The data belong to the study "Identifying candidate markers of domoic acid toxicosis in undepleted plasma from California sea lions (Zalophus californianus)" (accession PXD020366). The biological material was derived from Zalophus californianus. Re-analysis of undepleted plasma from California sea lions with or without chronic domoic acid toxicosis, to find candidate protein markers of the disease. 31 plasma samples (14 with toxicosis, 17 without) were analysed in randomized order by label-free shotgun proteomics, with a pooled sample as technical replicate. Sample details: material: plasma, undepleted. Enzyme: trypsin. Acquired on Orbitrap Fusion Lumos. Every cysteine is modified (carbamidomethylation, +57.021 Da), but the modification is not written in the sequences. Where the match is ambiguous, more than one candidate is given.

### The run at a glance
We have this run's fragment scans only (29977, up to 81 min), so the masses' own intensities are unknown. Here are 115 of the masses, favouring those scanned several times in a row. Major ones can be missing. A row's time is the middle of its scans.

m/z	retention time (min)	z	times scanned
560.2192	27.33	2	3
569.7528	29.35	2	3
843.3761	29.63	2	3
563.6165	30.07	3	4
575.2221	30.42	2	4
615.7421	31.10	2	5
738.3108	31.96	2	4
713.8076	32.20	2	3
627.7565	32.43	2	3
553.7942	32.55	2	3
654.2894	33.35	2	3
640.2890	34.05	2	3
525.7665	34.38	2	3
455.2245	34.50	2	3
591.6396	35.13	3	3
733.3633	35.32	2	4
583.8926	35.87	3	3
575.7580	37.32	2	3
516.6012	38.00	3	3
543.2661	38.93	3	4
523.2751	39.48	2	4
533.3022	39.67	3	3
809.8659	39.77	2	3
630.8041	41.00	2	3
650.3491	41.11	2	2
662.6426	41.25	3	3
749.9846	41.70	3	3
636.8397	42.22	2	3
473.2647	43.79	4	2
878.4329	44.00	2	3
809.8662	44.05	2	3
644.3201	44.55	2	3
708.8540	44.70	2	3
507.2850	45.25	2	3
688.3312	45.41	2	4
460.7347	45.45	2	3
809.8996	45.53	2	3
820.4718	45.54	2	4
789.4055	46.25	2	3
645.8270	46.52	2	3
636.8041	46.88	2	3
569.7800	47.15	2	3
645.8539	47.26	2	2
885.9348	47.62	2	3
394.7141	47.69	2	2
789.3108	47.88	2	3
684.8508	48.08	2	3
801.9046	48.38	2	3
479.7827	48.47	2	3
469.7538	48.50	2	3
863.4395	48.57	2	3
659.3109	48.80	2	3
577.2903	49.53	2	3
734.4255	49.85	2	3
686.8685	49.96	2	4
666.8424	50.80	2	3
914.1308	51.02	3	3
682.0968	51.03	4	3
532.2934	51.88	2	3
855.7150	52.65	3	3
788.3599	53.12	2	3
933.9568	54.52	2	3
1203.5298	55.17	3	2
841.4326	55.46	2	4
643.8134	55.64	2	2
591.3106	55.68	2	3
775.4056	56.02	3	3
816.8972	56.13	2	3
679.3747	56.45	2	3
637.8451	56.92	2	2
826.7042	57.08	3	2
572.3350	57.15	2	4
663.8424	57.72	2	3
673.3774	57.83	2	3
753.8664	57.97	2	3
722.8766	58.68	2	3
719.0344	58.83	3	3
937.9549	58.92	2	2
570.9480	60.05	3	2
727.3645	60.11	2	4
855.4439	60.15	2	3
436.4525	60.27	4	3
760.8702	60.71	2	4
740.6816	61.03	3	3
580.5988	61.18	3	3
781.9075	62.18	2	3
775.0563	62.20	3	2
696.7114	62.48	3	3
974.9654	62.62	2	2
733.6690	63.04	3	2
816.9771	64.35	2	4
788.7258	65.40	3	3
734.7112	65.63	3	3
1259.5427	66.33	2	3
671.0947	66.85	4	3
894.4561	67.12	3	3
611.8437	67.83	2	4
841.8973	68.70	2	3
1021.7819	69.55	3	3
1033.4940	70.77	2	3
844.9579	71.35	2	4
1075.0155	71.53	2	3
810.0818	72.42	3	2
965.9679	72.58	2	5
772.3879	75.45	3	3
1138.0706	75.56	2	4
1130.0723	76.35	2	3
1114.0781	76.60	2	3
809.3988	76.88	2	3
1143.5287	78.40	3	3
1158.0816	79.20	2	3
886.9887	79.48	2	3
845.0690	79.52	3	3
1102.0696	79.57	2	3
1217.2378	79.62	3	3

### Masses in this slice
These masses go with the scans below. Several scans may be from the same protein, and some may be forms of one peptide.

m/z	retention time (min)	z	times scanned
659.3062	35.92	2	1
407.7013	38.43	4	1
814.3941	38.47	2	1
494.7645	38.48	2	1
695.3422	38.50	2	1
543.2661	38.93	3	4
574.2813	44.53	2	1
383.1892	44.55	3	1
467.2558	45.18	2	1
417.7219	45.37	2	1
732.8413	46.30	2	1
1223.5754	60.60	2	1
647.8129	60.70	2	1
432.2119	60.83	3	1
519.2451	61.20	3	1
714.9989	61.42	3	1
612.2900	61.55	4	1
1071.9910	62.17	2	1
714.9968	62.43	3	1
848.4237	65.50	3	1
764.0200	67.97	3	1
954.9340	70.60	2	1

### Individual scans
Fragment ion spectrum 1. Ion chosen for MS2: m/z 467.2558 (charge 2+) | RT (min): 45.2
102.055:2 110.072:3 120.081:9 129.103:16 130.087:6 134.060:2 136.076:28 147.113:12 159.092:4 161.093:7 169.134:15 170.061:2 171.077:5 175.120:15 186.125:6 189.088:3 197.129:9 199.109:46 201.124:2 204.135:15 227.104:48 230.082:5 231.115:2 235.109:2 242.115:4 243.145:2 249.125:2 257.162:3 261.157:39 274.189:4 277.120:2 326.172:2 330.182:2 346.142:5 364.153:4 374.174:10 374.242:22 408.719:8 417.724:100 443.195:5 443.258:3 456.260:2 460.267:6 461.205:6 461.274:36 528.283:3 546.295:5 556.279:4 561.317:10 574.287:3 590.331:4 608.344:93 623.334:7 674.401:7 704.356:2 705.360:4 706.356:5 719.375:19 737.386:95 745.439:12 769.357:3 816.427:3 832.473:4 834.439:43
Explained peaks: 417.724 y8^2, 737.386 y7, 608.344 y6, 227.104 internal PE, 199.109 internal PE-28, 834.439 y8, 261.157 y3, 461.274 y5, 374.242 y4, 719.375 y7-18, 129.103 y1-18, 169.134 a2, 204.135 y2, 147.113 y1, 374.174 internal PEF, 197.129 b2, 120.081 imm. F, 408.719 y8-18^2, 186.125 y2-18, 130.087 y1-17, 461.205 internal PEFS, 346.142 internal EFS-18, 590.331 y6-18, 364.153 internal EFS, 574.287 internal PEFSL, 816.427 y8-18, 277.120 internal EF, 249.125 internal EF-28, 235.109 internal FS, 102.055 imm. E, 201.124 internal SL, 243.145 y3-18, 326.172 b3
Call: VPEFSLGGK - 99%
From: Fibrinogen alpha chain (FGA, A0A6J2DLB9)

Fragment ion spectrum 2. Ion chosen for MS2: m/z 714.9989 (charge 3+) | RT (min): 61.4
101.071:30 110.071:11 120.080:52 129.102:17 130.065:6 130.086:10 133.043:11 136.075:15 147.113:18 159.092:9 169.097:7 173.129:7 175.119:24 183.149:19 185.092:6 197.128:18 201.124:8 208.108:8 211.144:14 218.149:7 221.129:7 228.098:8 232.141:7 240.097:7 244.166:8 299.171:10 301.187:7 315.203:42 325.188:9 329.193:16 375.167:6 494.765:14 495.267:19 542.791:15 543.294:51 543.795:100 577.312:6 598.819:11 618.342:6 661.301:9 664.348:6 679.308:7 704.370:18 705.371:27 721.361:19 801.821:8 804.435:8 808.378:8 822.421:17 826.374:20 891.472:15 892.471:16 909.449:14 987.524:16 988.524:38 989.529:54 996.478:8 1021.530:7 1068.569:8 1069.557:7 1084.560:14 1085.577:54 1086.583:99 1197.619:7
Explained peaks: 120.080 imm. F, 175.119 y1, 826.374 b7, 721.361 y7, 822.421 y8, 329.193 y3, 909.449 y9, 110.071 imm. H, 661.301 b12^2, 996.478 y10, 808.378 b7-18, 679.308 b6, 232.141 y2, 664.348 y6, 577.312 y5
Call: HPDLESFFSSSSTGSTFPGR - 99%
From: Fibrinogen alpha chain (FGA, A0A6J2DLB9)

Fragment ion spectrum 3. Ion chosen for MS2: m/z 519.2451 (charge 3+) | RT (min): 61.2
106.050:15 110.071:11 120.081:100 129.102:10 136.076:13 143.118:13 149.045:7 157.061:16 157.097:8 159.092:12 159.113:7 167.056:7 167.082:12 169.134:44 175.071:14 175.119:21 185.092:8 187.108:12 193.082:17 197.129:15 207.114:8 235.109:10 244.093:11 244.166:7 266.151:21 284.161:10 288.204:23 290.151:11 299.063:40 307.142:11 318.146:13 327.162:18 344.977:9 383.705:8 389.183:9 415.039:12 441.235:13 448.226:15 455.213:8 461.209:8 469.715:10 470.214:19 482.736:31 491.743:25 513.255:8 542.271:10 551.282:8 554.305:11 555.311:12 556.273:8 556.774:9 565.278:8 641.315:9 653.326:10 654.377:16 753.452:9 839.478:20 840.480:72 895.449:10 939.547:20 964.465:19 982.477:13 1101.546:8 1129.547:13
Explained peaks: 120.081 imm. F, 482.736 b8-18^2, 491.743 b8^2, 964.465 b8-18, 327.162 b5^2, 193.082 y2, 106.050 y1, 448.226 b7^2, 175.071 y2-18, 982.477 b8, 1129.547 b9, 441.235 b3, 110.071 imm. H, 895.449 b7, 556.774 b9-18^2 iso1, 455.213 internal PDLE, 383.705 b6^2, 1101.546 a9, 565.278 b9^2, 556.273 b9-18^2
Call: FRHPDLESFFSSS - 99%
From: Fibrinogen alpha chain (FGA, A0A6J2DLB9)

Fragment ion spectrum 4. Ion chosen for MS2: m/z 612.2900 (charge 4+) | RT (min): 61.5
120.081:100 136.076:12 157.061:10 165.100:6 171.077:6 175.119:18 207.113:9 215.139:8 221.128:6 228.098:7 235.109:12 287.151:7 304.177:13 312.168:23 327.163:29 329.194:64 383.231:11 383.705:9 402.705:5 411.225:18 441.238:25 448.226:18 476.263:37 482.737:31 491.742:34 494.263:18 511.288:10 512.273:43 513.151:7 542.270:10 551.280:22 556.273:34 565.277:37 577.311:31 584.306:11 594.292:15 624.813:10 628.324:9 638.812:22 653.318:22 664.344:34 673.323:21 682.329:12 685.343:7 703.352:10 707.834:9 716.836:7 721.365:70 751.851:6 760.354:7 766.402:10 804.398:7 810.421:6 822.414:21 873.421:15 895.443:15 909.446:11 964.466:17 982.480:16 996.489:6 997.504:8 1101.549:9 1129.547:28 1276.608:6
Relative to scan 2, this peptide measures about 303.16 Da heavier. Shared peaks include that scan's y1, y3, y5, y6, y7, y8 and y9. Shifted by that mass: that scan's b6 to 982.480 (b8 here), b7 to 1129.547 (b9 here).
Explained peaks: 120.081 imm. F, 721.365 y7, 329.194 y3, 565.277 b9^2, 476.263 y4, 664.344 y6, 556.273 b9-18^2, 491.742 b8^2, 482.737 b8-18^2, 577.311 y5, 327.163 b5^2, 1129.547 b9, 441.238 b3, 312.168 y3-17, 638.812 b10^2, 653.318 b5, 673.323 b11-18^2, 822.414 y8, 175.119 y1, 448.226 b7^2, 964.466 b8-18, 982.480 b8, 895.443 b7, 304.177 b2, 235.109 internal SF, 682.329 b11^2, 909.446 y9, 766.402 b6, 703.352 y7-18, 207.113 internal SF-28, 383.705 b6^2, 1101.549 a9, 716.836 b12-18^2, 287.151 b2-17, 804.398 y8-18, 760.354 b13-18^2, 165.100 y3^2, 1276.608 b10, 402.705 y8-18^2
Call: FRHPDLESFFSSSSTGSTFPGR - 99%
From: Fibrinogen alpha chain (FGA, A0A6J2DLB9)

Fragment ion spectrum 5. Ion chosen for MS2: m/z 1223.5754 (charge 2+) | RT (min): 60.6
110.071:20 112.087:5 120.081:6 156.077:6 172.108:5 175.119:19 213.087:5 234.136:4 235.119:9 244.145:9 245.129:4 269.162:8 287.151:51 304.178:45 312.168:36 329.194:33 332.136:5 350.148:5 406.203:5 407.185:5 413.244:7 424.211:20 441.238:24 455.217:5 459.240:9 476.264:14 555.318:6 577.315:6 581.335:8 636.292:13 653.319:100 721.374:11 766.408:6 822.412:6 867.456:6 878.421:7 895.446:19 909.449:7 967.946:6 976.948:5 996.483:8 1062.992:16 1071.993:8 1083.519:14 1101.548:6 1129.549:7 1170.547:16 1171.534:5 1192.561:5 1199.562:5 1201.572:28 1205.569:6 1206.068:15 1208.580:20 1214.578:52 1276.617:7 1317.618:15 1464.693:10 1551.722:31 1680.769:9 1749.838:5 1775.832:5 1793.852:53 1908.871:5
The same neutral mass as scan 4, in a different charge state. Recurring here: scan 4's b10, y1, y3, y4, y5, y7, y8 and y9.
Explained peaks: 653.319 b5, 1793.852 y17, 1214.578 precursor-18^2, 287.151 b2-17, 304.178 b2, 312.168 y3-17, 329.194 y3, 1551.722 y15, 441.238 b3, 424.211 b3-17, 110.071 imm. H, 895.446 b7, 175.119 y1, 1062.992 y20-18^2, 1170.547 y12, 1317.618 y13, 1083.519 y11, 476.264 y4, 636.292 b5-17, 721.374 y7, 1464.693 y14, 1680.769 y16, 459.240 y4-17, 235.119 internal HP, 1071.993 y20^2, 996.483 y10, 1129.549 b9, 909.449 y9, 1276.617 b10, 413.244 a3, 878.421 b7-17, 867.456 a7, 822.412 y8, 577.315 y5, 766.408 b6, 120.081 imm. F, 1101.548 a9, 1908.871 y18, 213.087 internal PD, 1775.832 y17-18, 976.948 b18-18^2, 455.217 internal PDLE, 112.087 imm. R-17, 350.148 internal HPD, 245.129 internal FP
Call: FRHPDLESFFSSSSTGSTFPGR - 99%
From: Fibrinogen alpha chain (FGA, A0A6J2DLB9)

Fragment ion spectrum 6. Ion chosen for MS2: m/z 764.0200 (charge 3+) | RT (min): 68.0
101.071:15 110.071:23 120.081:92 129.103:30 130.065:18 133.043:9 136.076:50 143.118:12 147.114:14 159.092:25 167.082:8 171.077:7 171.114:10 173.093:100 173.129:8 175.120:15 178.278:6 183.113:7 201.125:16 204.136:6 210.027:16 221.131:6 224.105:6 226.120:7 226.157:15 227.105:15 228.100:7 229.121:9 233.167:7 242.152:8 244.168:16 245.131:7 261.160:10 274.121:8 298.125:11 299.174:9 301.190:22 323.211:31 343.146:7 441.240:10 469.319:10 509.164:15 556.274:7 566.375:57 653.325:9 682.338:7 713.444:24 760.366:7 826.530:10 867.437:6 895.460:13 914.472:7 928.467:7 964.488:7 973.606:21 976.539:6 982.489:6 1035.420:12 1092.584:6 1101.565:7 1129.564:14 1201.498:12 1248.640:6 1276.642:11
Against scan 4, the neutral mass is about 156.09 Da lighter. Recurring here: that scan's b3, b5, b7, b8, b9 and b11^2.
Explained peaks: 173.093 y2, 120.081 imm. F, 110.071 imm. H, 1129.564 b9, 895.460 b7, 1276.642 b10, 441.240 b3, 653.325 b5, 1101.565 a9, 964.488 b8-18, 682.338 b11^2, 556.274 b9-18^2, 760.366 b13-18^2, 982.489 b8, 1248.640 a10
Call: FRHPDLESFFSSSSTGSTFPG - 90%
From: Fibrinogen alpha chain (FGA, A0A6J2DLB9)

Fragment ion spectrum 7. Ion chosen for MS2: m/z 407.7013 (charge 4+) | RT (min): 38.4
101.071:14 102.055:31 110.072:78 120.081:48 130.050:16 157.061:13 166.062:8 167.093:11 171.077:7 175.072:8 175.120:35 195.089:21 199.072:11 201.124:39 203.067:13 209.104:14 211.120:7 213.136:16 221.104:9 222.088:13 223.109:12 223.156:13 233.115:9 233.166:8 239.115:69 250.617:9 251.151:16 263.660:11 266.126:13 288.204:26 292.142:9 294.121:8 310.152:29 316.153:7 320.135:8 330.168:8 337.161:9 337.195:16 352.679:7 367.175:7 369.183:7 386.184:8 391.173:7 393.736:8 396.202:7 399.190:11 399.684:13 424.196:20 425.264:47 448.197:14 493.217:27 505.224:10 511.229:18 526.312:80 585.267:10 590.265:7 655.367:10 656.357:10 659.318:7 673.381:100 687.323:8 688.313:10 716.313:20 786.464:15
Explained peaks: 673.381 y5, 526.312 y4, 110.072 imm. H, 239.115 b2, 120.081 imm. F, 425.264 y3, 175.120 y1, 102.055 imm. E, 310.152 b3, 493.217 b6-18, 288.204 y2, 424.196 b5, 511.229 b6, 251.151 internal HL, 337.195 y5^2, 213.136 y3^2, 786.464 y6, 209.104 internal HA, 203.067 internal SD, 266.126 internal HAG, 223.156 internal HL-28, 263.660 y4^2, 655.367 y5-18, 656.357 y5-17, 292.142 b3-18, 221.104 b2-18, 175.072 internal SD-28, 393.736 y6^2, 386.184 internal FTH, 316.153 internal SDI, 211.120 a2, 396.202 a5, 367.175 b4
Call: THAGGSESDIFTHLR - 99%
From: Fibrinogen alpha chain (FGA, A0A6J2DLB9)

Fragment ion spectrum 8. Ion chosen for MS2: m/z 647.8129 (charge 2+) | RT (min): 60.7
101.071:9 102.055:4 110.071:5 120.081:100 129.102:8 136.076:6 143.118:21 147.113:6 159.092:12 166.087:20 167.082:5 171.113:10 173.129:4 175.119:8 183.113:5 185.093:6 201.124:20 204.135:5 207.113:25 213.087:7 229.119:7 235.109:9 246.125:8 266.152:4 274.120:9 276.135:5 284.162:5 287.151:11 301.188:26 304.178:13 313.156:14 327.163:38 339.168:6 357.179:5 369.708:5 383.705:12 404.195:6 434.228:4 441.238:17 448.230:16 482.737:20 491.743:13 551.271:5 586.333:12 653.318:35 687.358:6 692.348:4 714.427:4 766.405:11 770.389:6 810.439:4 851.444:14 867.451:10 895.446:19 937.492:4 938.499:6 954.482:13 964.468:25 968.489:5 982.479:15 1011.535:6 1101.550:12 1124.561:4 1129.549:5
Relative to scan 3, the neutral mass is about 261.10 Da lighter. Shared peaks include that scan's b3, b5^2, b6^2, b7, b7^2, b8, b8^2 and b9.
Explained peaks: 120.081 imm. F, 327.163 b5^2, 653.318 b5, 964.468 b8-18, 207.113 internal SF-28, 201.124 internal DL-28, 482.737 b8-18^2, 166.087 y1, 895.446 b7, 441.238 b3, 448.230 b7^2, 982.479 b8, 313.156 y2, 954.482 a8, 304.178 b2, 491.743 b8^2, 383.705 b6^2, 1101.550 a9, 766.405 b6, 287.151 b2-17, 867.451 a7, 235.109 internal SF, 229.119 internal DL, 213.087 internal PD, 185.093 internal PD-28, 110.071 imm. H, 1129.549 b9, 102.055 imm. E
Call: FRHPDLESFF - 99%
From: Fibrinogen alpha chain (FGA, A0A6J2DLB9)

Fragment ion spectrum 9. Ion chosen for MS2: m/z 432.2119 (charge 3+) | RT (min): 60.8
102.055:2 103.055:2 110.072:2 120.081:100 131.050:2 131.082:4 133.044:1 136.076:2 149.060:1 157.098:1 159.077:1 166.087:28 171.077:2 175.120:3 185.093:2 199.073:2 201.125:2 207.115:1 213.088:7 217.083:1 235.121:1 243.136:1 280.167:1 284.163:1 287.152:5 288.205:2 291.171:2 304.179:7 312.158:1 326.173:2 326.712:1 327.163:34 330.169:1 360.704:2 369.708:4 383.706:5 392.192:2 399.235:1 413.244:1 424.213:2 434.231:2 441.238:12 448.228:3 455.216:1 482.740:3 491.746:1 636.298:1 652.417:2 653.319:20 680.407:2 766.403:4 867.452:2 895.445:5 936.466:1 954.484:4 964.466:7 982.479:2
The same neutral mass as scan 8, in a different charge state and at about the same time. Shared peaks include that scan's b5^2, b6, b6^2, b7, b7^2, b8, b8^2 and y1.
Explained peaks: 120.081 imm. F, 327.163 b5^2, 166.087 y1, 653.319 b5, 441.238 b3, 304.179 b2, 964.466 b8-18, 213.088 internal PD, 287.152 b2-17, 383.706 b6^2, 895.445 b7, 954.484 a8, 766.403 b6, 448.228 b7^2, 482.740 b8-18^2, 102.055 imm. E, 185.093 internal PD-28, 424.213 b3-17, 982.479 b8, 867.452 a7, 326.173 internal PDL, 110.072 imm. H, 199.073 internal ES-18, 413.244 a3, 455.216 internal PDLE, 330.169 internal LES, 491.746 b8^2, 312.158 internal LES-18, 217.083 internal ES, 636.298 b5-17, 243.136 internal LE, 235.121 internal HP
Call: FRHPDLESFF - 99%
From: Fibrinogen alpha chain (FGA, A0A6J2DLB9)

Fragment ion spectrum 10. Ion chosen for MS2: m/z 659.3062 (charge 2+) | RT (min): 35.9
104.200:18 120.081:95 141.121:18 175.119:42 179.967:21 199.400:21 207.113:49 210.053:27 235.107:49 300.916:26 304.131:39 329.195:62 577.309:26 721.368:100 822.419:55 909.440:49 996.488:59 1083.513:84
Compared with scan 2, the neutral mass is about 825.38 Da lighter. Recurring here: that scan's y1, y3, y5, y7, y8, y9 and y10.
Explained peaks: 721.368 y7, 120.081 imm. F, 1083.513 y11, 329.195 y3, 996.488 y10, 822.419 y8, 909.440 y9, 235.107 b2, 207.113 a2, 175.119 y1, 304.131 b3-18, 577.309 y5
Call: FSSSSTGSTFPGR - 99%
From: Fibrinogen alpha chain (FGA, A0A6J2DLB9)

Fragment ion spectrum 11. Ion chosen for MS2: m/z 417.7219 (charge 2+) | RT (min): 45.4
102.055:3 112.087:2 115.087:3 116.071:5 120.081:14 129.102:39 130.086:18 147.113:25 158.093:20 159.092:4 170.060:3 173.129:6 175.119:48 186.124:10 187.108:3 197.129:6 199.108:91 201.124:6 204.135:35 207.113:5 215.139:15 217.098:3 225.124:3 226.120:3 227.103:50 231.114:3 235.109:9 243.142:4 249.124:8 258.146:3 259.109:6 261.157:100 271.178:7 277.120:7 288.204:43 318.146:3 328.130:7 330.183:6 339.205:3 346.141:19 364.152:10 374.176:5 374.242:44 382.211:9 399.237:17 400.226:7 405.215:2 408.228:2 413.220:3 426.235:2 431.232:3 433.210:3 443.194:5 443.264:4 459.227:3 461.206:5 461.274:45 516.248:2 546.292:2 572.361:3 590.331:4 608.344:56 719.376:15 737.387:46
Compared with scan 1, the neutral mass is about 99.07 Da lighter. Recurring here: scan 1's y1, y2, y3, y4, y5, y6 and y7. Moved by the same mass: scan 1's b3 to 227.103 (b2 here).
Explained peaks: 261.157 y3, 199.108 a2, 608.344 y6, 227.103 b2, 737.387 y7, 461.274 y5, 374.242 y4, 129.102 y1-18, 204.135 y2, 147.113 y1, 346.141 internal EFS-18, 130.086 y1-17, 719.376 y7-18, 120.081 imm. F, 364.152 internal EFS, 186.124 y2-18, 235.109 internal FS, 249.124 internal EF-28, 277.120 internal EF, 173.129 internal SL-28, 201.124 internal SL, 259.109 internal EF-18, 461.206 b4, 374.176 b3, 443.194 b4-18, 207.113 internal FS-28, 443.264 y5-18, 590.331 y6-18, 217.098 internal FS-18, 187.108 y2-17, 258.146 internal SLG, 102.055 imm. E, 433.210 a4, 405.215 internal FSLG
Call: PEFSLGGK - 99%
From: Fibrinogen alpha chain (FGA, A0A6J2DLB9)

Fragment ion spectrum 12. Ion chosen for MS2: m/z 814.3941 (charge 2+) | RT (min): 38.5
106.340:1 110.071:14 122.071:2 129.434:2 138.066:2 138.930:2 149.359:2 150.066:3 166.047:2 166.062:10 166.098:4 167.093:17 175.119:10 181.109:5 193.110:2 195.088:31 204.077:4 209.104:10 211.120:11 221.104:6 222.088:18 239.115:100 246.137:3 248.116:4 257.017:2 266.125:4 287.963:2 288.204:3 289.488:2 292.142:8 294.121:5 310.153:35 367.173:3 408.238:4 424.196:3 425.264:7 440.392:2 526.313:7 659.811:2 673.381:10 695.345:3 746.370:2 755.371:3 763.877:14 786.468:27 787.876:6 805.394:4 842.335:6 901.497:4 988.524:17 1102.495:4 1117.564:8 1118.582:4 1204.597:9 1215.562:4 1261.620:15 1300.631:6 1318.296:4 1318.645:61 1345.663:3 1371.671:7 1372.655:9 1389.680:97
The same neutral mass as scan 7, at another charge and at about the same time. Recurring here: that scan's b4, b5, y1, y2, y3, y4, y5 and y6.
Explained peaks: 239.115 b2, 1389.680 y13, 1318.645 y12, 310.153 b3, 786.468 y6, 988.524 y8, 1261.620 y11, 110.071 imm. H, 763.877 y14^2, 211.120 a2, 673.381 y5, 209.104 internal HA, 175.119 y1, 1372.655 y13-17, 1204.597 y10, 292.142 b3-18, 1117.564 y9, 425.264 y3, 1371.671 y13-18, 526.313 y4, 221.104 b2-18, 842.335 b9, 1300.631 y12-18, 181.109 internal HA-28, 1102.495 b11, 266.125 internal HAG, 805.394 precursor-18^2, 901.497 y7, 408.238 y3-17, 695.345 y13^2, 367.173 b4, 424.196 b5, 288.204 y2
Call: THAGGSESDIFTHLR - 99%
From: Fibrinogen alpha chain (FGA, A0A6J2DLB9)

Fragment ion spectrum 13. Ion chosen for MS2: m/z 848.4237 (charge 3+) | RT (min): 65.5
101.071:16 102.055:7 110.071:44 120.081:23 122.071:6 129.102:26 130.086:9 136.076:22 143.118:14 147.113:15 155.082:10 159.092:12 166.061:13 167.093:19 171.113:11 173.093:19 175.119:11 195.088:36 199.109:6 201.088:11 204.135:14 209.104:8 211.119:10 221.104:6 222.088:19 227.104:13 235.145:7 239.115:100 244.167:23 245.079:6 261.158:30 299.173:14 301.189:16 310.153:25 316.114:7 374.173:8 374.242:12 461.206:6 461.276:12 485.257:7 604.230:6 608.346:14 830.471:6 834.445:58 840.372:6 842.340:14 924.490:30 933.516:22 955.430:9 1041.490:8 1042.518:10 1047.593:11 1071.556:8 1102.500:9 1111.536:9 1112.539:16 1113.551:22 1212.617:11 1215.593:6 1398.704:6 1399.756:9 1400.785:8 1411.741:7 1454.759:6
Explained peaks: 239.115 b2, 834.445 y8, 110.071 imm. H, 261.158 y3, 129.102 y1-18, 310.153 b3, 120.081 imm. F, 933.516 y9, 147.113 y1, 204.135 y2, 842.340 b9, 143.118 internal LG-28, 608.346 y6, 227.104 internal PE, 374.242 y4, 461.276 y5, 1212.617 y23-17^2, 171.113 internal LG, 211.119 a2, 130.086 y1-17, 955.430 b10, 1102.500 b11, 374.173 internal PEF, 209.104 internal HA, 1041.490 b19^2, 102.055 imm. E, 461.206 internal PEFS, 221.104 b2-18, 199.109 internal PE-28
Call: THAGGSESDIFTHLRVPEFSLGGK with an M+1 precursor - 90%
From: Fibrinogen alpha chain (FGA, A0A6J2DLB9)

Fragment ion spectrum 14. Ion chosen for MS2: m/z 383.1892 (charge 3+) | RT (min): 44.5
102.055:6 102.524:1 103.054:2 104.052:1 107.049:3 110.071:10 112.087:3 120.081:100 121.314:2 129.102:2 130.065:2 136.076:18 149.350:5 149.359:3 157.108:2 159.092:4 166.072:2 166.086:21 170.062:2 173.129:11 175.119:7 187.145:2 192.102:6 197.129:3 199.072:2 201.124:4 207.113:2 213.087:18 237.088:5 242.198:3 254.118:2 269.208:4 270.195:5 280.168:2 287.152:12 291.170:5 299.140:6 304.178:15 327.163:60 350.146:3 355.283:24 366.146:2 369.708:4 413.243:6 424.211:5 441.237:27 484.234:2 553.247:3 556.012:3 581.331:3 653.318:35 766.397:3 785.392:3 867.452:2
Against scan 8, this peptide measures about 147.07 Da lighter. Recurring here: scan 8's b2, b3, b5, b5^2, b6 and y1.
Explained peaks: 120.081 imm. F, 327.163 b5^2, 653.318 b5, 441.237 b3, 166.086 y1, 213.087 internal PD, 304.178 b2, 287.152 b2-17, 110.071 imm. H, 413.243 a3, 102.055 imm. E, 424.211 b3-17, 766.397 b6, 350.146 internal HPD, 112.087 imm. R-17
Call: FRHPDLESF - 95%
From: Fibrinogen alpha chain (FGA, A0A6J2DLB9)

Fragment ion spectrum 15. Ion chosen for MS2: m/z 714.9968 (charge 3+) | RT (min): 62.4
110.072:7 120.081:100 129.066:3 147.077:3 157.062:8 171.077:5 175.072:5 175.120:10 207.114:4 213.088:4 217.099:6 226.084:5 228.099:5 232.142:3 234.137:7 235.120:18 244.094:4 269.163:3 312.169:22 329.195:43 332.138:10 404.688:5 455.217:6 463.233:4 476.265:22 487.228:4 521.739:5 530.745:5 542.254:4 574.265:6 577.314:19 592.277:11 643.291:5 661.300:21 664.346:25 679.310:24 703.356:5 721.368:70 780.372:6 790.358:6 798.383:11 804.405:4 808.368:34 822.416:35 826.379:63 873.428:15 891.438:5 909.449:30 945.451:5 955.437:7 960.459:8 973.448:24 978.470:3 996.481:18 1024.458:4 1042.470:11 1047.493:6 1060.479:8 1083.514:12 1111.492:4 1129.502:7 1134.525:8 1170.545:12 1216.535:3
Same precursor as scan 2. The peaks in common include scan 2's y2, y3, y5, y6, y7, y8, y9 and y10.
Explained peaks: 120.081 imm. F, 721.368 y7, 826.379 b7, 329.195 y3, 822.416 y8, 808.368 b7-18, 909.449 y9, 664.346 y6, 679.310 b6, 973.448 b8, 312.169 y3-17, 476.265 y4, 577.314 y5, 235.120 b2, 996.481 y10, 1083.514 y11, 1170.545 y12, 1042.470 b9-18, 592.277 b5, 798.383 a7, 332.138 b3-18, 175.120 y1, 1060.479 b9, 157.062 internal SS-18, 110.072 imm. H, 955.437 b8-18, 1129.502 b10-18, 455.217 internal PDLE, 574.265 b10^2, 945.451 a8, 891.438 y9-18, 703.356 y7-18, 521.739 b9-18^2, 175.072 internal SS, 530.745 b9^2, 404.688 b7-18^2, 804.405 y8-18, 463.233 b4, 487.228 b8^2, 213.088 internal PD, 542.254 internal PDLES, 978.470 y10-18, 232.142 y2, 1216.535 b11-18, 147.077 internal SS-28
Call: HPDLESFFSSSSTGSTFPGR - 99%
From: Fibrinogen alpha chain (FGA, A0A6J2DLB9)

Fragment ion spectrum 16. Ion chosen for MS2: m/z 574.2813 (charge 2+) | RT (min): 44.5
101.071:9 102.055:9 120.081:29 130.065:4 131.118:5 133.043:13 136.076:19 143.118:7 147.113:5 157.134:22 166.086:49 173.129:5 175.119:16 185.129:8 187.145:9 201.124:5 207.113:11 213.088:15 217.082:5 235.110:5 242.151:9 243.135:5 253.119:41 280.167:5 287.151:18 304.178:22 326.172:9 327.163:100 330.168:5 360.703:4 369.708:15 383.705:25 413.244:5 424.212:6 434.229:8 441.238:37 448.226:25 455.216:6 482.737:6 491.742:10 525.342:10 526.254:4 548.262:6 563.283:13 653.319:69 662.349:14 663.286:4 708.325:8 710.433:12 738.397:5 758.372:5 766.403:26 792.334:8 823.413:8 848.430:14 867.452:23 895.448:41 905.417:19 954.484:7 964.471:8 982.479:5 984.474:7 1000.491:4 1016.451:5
The same neutral mass as scan 14, in a different charge state and at about the same time. The peaks in common include scan 14's b2, b3, b5, b5^2, b6 and y1.
Explained peaks: 327.163 b5^2, 653.319 b5, 166.086 y1, 253.119 y2, 895.448 b7, 441.238 b3, 120.081 imm. F, 766.403 b6, 383.705 b6^2, 448.226 b7^2, 867.452 a7, 304.178 b2, 287.151 b2-17, 213.088 internal PD, 491.742 b8^2, 102.055 imm. E, 326.172 internal PDL, 964.471 b8-18, 954.484 a8, 455.216 internal PDLE, 424.212 b3-17, 482.737 b8-18^2, 982.479 b8, 413.244 a3, 243.135 internal LE, 330.168 internal LES, 217.082 internal ES, 235.110 y2-18, 1000.491 y8
Call: FRHPDLESF - 99%
From: Fibrinogen alpha chain (FGA, A0A6J2DLB9)

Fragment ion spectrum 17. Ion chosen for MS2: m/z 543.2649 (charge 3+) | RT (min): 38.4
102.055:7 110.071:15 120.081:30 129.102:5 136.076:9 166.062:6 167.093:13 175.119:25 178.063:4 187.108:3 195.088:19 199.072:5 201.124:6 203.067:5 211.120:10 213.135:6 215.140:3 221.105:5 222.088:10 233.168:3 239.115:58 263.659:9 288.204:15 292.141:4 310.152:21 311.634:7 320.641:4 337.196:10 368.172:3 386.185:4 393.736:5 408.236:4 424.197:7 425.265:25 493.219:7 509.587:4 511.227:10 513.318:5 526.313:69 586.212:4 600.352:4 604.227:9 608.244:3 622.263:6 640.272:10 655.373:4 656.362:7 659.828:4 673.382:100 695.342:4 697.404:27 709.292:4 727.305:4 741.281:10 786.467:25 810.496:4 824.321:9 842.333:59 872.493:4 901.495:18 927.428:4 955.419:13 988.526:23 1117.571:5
The same neutral mass as scan 12, at another charge and at about the same time. Recurring here: scan 12's y3, y4, y5, y6, y7, y8, y9 and y13^2.
Explained peaks: 673.382 y5, 526.313 y4, 842.333 b9, 239.115 b2, 120.081 imm. F, 175.119 y1, 425.265 y3, 786.467 y6, 988.526 y8, 310.152 b3, 901.495 y7, 288.204 y2, 110.071 imm. H, 955.419 b10, 640.272 b7, 337.196 y5^2, 511.227 b6, 211.120 a2, 824.321 b9-18, 263.659 y4^2, 424.197 b5, 493.219 b6-18, 102.055 imm. E, 656.362 y5-17, 311.634 b7-18^2, 213.135 y3^2, 622.263 b7-18, 1117.571 y9, 203.067 internal SD, 221.105 b2-18, 393.736 y6^2, 408.236 y3-17, 655.373 y5-18, 727.305 b8, 386.185 internal FTH, 695.342 y13^2, 927.428 a10, 509.587 y14^3, 320.641 b7^2, 709.292 b8-18, 292.141 b3-18, 659.828 y12^2, 368.172 internal FTH-18
Call: THAGGSESDIFTHLR - 99%
From: Fibrinogen alpha chain (FGA, A0A6J2DLB9)

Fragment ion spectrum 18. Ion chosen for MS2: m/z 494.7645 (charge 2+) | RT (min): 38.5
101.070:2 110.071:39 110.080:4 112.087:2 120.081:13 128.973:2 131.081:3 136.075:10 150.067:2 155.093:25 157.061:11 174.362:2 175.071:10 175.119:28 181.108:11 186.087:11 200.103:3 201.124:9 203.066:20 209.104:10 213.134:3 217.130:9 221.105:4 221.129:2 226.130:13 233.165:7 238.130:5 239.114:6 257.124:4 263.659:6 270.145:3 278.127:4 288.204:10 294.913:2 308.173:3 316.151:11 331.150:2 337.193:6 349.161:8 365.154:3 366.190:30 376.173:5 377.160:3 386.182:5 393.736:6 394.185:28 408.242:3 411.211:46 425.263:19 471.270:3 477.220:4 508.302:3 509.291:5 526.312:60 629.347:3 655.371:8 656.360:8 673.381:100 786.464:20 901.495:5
Relative to scan 17, the neutral mass is about 639.26 Da lighter. Recurring here: scan 17's y3, y4, y4^2, y5, y5^2, y6, y6^2 and y7. Moved by the same mass: that scan's b10 to 316.151 (b3 here).
Explained peaks: 673.381 y5, 526.312 y4, 110.071 imm. H, 175.119 y1, 203.066 b2, 786.464 y6, 425.263 y3, 120.081 imm. F, 316.151 b3, 288.204 y2, 175.071 a2, 655.371 y5-18, 239.114 internal TH, 263.659 y4^2, 393.736 y6^2, 337.193 y5^2, 386.182 internal FTH, 901.495 y7, 221.105 internal TH-18, 508.302 y4-18, 112.087 imm. R-17
Call: SDIFTHLR - 99%
From: Fibrinogen alpha chain (FGA, A0A6J2DLB9)

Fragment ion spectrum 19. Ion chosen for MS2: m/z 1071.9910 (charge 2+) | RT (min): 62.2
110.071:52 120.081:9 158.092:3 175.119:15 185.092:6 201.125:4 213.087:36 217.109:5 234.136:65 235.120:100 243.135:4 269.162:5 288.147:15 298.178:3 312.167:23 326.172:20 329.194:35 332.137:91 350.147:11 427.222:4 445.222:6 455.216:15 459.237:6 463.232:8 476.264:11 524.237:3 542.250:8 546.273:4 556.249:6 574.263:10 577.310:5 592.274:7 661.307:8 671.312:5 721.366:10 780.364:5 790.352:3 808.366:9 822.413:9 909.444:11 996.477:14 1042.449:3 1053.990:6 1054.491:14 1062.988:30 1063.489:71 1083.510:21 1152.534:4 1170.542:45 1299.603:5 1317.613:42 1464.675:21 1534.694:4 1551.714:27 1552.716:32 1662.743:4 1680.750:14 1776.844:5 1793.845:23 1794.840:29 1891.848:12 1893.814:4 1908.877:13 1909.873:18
The same neutral mass as scan 15, in a different charge state and at about the same time. Recurring here: that scan's y4, y5, y7, y8, y9, y10, y11 and y12.
Explained peaks: 235.120 b2, 332.137 b3-18, 1063.489 precursor-17^2, 110.071 imm. H, 1170.542 y12, 1317.613 y13, 213.087 internal PD, 329.194 y3, 1552.716 y15 iso1, 1062.988 precursor-18^2, 1794.840 y17 iso1, 1551.714 y15, 312.167 y3-17, 1793.845 y17, 1464.675 y14, 1083.510 y11, 326.172 internal PDL, 1909.873 y18 iso1, 455.216 internal PDLE, 175.119 y1, 996.477 y10, 1680.750 y16, 1908.877 y18, 1891.848 y18-17, 909.444 y9, 476.264 y4, 350.147 b3, 574.263 b10^2, 721.366 y7, 822.413 y8, 808.366 b7-18, 120.081 imm. F, 463.232 b4, 542.250 internal PDLES, 592.274 b5, 445.222 b4-18, 185.092 internal PD-28, 459.237 y4-17, 577.310 y5, 217.109 b2-18, 1299.603 y13-18, 1534.694 y15-17, 243.135 internal LE, 1662.743 y16-18, 1152.534 y12-18, 158.092 y1-17
Call: HPDLESFFSSSSTGSTFPGR - 99%
From: Fibrinogen alpha chain (FGA, A0A6J2DLB9)

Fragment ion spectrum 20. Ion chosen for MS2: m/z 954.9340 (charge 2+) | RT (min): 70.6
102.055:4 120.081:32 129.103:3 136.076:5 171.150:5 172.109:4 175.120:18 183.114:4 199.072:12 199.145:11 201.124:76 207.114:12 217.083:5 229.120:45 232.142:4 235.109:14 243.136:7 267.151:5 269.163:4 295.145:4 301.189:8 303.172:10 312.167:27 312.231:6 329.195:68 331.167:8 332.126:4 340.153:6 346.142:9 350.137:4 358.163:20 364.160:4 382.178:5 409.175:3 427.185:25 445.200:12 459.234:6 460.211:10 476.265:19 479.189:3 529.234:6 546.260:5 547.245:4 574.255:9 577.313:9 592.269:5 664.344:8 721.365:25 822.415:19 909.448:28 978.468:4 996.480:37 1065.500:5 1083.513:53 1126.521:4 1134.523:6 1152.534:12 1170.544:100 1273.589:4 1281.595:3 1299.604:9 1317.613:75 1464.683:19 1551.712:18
Against scan 19, this peptide measures about 234.11 Da lighter. The peaks in common include that scan's y8, y9, y10, y11, y12, y13, y14 and y15. Shifted by that mass: scan 19's b4 to 229.120 (b2 here), b5 to 358.163 (b3 here).
Explained peaks: 1170.544 y12, 201.124 a2, 1317.613 y13, 329.195 y3, 1083.513 y11, 229.120 b2, 996.480 y10, 120.081 imm. F, 909.448 y9, 312.167 y3-17, 721.365 y7, 427.185 b4-18, 358.163 b3, 822.415 y8, 476.265 y4, 1464.683 y14, 1551.712 y15, 175.120 y1, 235.109 internal SF, 199.072 internal ES-18, 207.114 internal SF-28, 445.200 b4, 1152.534 y12-18, 1299.604 y13-18, 574.255 b5-18, 577.313 y5, 664.344 y6, 243.136 internal LE, 340.153 b3-18, 459.234 y4-17, 1065.500 y11-18, 217.083 internal ES, 267.151 internal FF-28, 382.178 internal SFF, 592.269 b5, 232.142 y2, 295.145 internal FF, 102.055 imm. E, 978.468 y10-18, 409.175 internal FSSS
Call: DLESFFSSSSTGSTFPGR - 99%
From: Fibrinogen alpha chain (FGA, A0A6J2DLB9)

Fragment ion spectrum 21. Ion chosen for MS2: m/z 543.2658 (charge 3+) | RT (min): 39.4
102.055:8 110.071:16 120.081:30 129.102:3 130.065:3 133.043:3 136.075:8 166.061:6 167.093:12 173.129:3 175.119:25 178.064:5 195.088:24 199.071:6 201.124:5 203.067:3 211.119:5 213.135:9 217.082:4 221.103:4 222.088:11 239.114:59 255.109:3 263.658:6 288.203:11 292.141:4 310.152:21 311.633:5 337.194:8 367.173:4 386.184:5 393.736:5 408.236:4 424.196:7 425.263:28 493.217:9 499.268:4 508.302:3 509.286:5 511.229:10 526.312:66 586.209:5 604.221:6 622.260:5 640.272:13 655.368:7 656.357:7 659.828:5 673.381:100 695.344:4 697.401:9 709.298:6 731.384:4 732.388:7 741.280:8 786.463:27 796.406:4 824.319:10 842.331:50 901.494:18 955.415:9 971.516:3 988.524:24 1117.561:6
The same neutral mass as scan 7, in a different charge state. Shared peaks include scan 7's y3, y3^2, y4, y4^2, y5, y5^2, y6 and y6^2.
Explained peaks: 673.381 y5, 526.312 y4, 239.114 b2, 842.331 b9, 120.081 imm. F, 425.263 y3, 786.463 y6, 175.119 y1, 988.524 y8, 310.152 b3, 901.494 y7, 110.071 imm. H, 640.272 b7, 288.203 y2, 511.229 b6, 824.319 b9-18, 955.415 b10, 493.217 b6-18, 213.135 y3^2, 337.194 y5^2, 102.055 imm. E, 424.196 b5, 656.357 y5-17, 655.368 y5-18, 199.071 internal SE-18, 709.298 b8-18, 1117.561 y9, 263.658 y4^2, 311.633 b7-18^2, 211.119 a2, 622.260 b7-18, 386.184 internal FTH, 659.828 y12^2, 509.286 y4-17, 393.736 y6^2, 221.103 b2-18, 695.344 y13^2, 367.173 b4, 408.236 y3-17, 292.141 b3-18, 499.268 internal IFTH, 217.082 internal SE, 203.067 internal SD, 508.302 y4-18
Call: THAGGSESDIFTHLR - 99%
From: Fibrinogen alpha chain (FGA, A0A6J2DLB9)

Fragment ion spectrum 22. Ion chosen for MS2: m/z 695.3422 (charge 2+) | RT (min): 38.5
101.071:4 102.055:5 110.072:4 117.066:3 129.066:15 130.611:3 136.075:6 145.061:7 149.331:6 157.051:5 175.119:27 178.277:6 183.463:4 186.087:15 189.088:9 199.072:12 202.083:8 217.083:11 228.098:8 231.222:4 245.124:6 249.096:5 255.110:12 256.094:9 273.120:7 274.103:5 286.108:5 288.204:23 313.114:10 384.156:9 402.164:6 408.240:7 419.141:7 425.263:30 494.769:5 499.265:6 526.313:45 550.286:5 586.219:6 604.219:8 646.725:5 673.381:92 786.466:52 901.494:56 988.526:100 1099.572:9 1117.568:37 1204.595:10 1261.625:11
Relative to scan 17, the neutral mass is about 238.10 Da lighter. The peaks in common include that scan's y2, y3, y4, y5, y6, y7, y8 and y9. Moved by the same mass: that scan's b6 to 273.120 (b4 here), b7 to 402.164 (b5 here), b9 to 604.219 (b7 here).
Explained peaks: 988.526 y8, 673.381 y5, 901.494 y7, 786.466 y6, 526.313 y4, 1117.568 y9, 425.263 y3, 175.119 y1, 288.204 y2, 186.087 b3, 129.066 b2, 199.072 internal SE-18, 255.110 b4-18, 217.083 internal SE, 1261.625 y11, 1204.595 y10, 384.156 b5-18, 256.094 internal GSE-18, 189.088 internal SE-28, 202.083 internal GGS, 604.219 b7, 273.120 b4, 419.141 internal SESD, 408.240 y3-17, 145.061 internal GS, 586.219 b7-18, 245.124 a4, 402.164 b5, 499.265 internal IFTH, 494.769 y8^2, 550.286 y9-18^2, 102.055 imm. E, 274.103 internal GSE, 101.071 a2, 110.072 imm. H, 117.066 internal GS-28
Call: AGGSESDIFTHLR - 99%
From: Fibrinogen alpha chain (FGA, A0A6J2DLB9)

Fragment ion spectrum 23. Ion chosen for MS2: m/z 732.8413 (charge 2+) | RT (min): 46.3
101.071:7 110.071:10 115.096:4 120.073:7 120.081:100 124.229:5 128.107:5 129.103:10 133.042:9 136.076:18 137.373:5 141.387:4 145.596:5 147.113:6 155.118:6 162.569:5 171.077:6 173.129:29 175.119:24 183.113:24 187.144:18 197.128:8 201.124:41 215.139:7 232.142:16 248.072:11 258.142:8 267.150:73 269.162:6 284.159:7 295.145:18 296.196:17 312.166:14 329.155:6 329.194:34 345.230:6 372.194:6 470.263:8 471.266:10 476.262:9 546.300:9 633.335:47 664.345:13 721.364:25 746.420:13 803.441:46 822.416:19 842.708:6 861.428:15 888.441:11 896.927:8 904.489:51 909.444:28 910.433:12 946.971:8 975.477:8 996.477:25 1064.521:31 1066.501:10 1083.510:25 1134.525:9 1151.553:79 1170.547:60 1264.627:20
Relative to scan 10, the neutral mass is about 147.07 Da heavier. Shared peaks include scan 10's y1, y3, y7, y8, y9, y10 and y11.
Explained peaks: 120.081 imm. F, 267.150 a2, 1170.547 y12, 329.194 y3, 909.444 y9, 1083.510 y11, 721.364 y7, 996.477 y10, 175.119 y1, 822.416 y8, 295.145 b2, 232.142 y2, 312.166 y3-17, 664.345 y6, 476.262 y4
Call: FFSSSSTGSTFPGR - 99%
From: Fibrinogen alpha chain (FGA, A0A6J2DLB9)

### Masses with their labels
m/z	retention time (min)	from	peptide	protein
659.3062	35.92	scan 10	FSSSSTGSTFPGR	FGA
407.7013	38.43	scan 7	THAGGSESDIFTHLR	FGA
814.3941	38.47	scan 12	THAGGSESDIFTHLR	FGA
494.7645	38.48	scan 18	SDIFTHLR	FGA
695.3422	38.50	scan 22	AGGSESDIFTHLR	FGA
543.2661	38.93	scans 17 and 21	THAGGSESDIFTHLR	FGA
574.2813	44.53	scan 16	FRHPDLESF	FGA
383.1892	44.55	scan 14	FRHPDLESF	FGA
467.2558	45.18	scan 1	VPEFSLGGK	FGA
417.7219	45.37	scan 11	PEFSLGGK	FGA
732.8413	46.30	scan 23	FFSSSSTGSTFPGR	FGA
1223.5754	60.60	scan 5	FRHPDLESFFSSSSTGSTFPGR	FGA
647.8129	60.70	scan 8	FRHPDLESFF	FGA
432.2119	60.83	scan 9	FRHPDLESFF	FGA
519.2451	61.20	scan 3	FRHPDLESFFSSS	FGA
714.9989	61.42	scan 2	HPDLESFFSSSSTGSTFPGR	FGA
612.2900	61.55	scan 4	FRHPDLESFFSSSSTGSTFPGR	FGA
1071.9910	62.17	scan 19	HPDLESFFSSSSTGSTFPGR	FGA
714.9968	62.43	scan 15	HPDLESFFSSSSTGSTFPGR	FGA
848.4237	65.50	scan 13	THAGGSESDIFTHLRVPEFSLGGK with an M+1 precursor	FGA
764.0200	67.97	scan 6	FRHPDLESFFSSSSTGSTFPG	FGA
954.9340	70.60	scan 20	DLESFFSSSSTGSTFPGR	FGA

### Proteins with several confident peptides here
- Scans 1, 2, 3, 4, 5, 6, 7, 8, 9, 10, 11, 12, 13, 14, 15, 16, 17, 18, 19, 20, 21, 22 and 23: 15 peptides of Fibrinogen alpha chain (FGA, A0A6J2DLB9). These scans cover residues 522-543 and 555-578 of its 872 residues.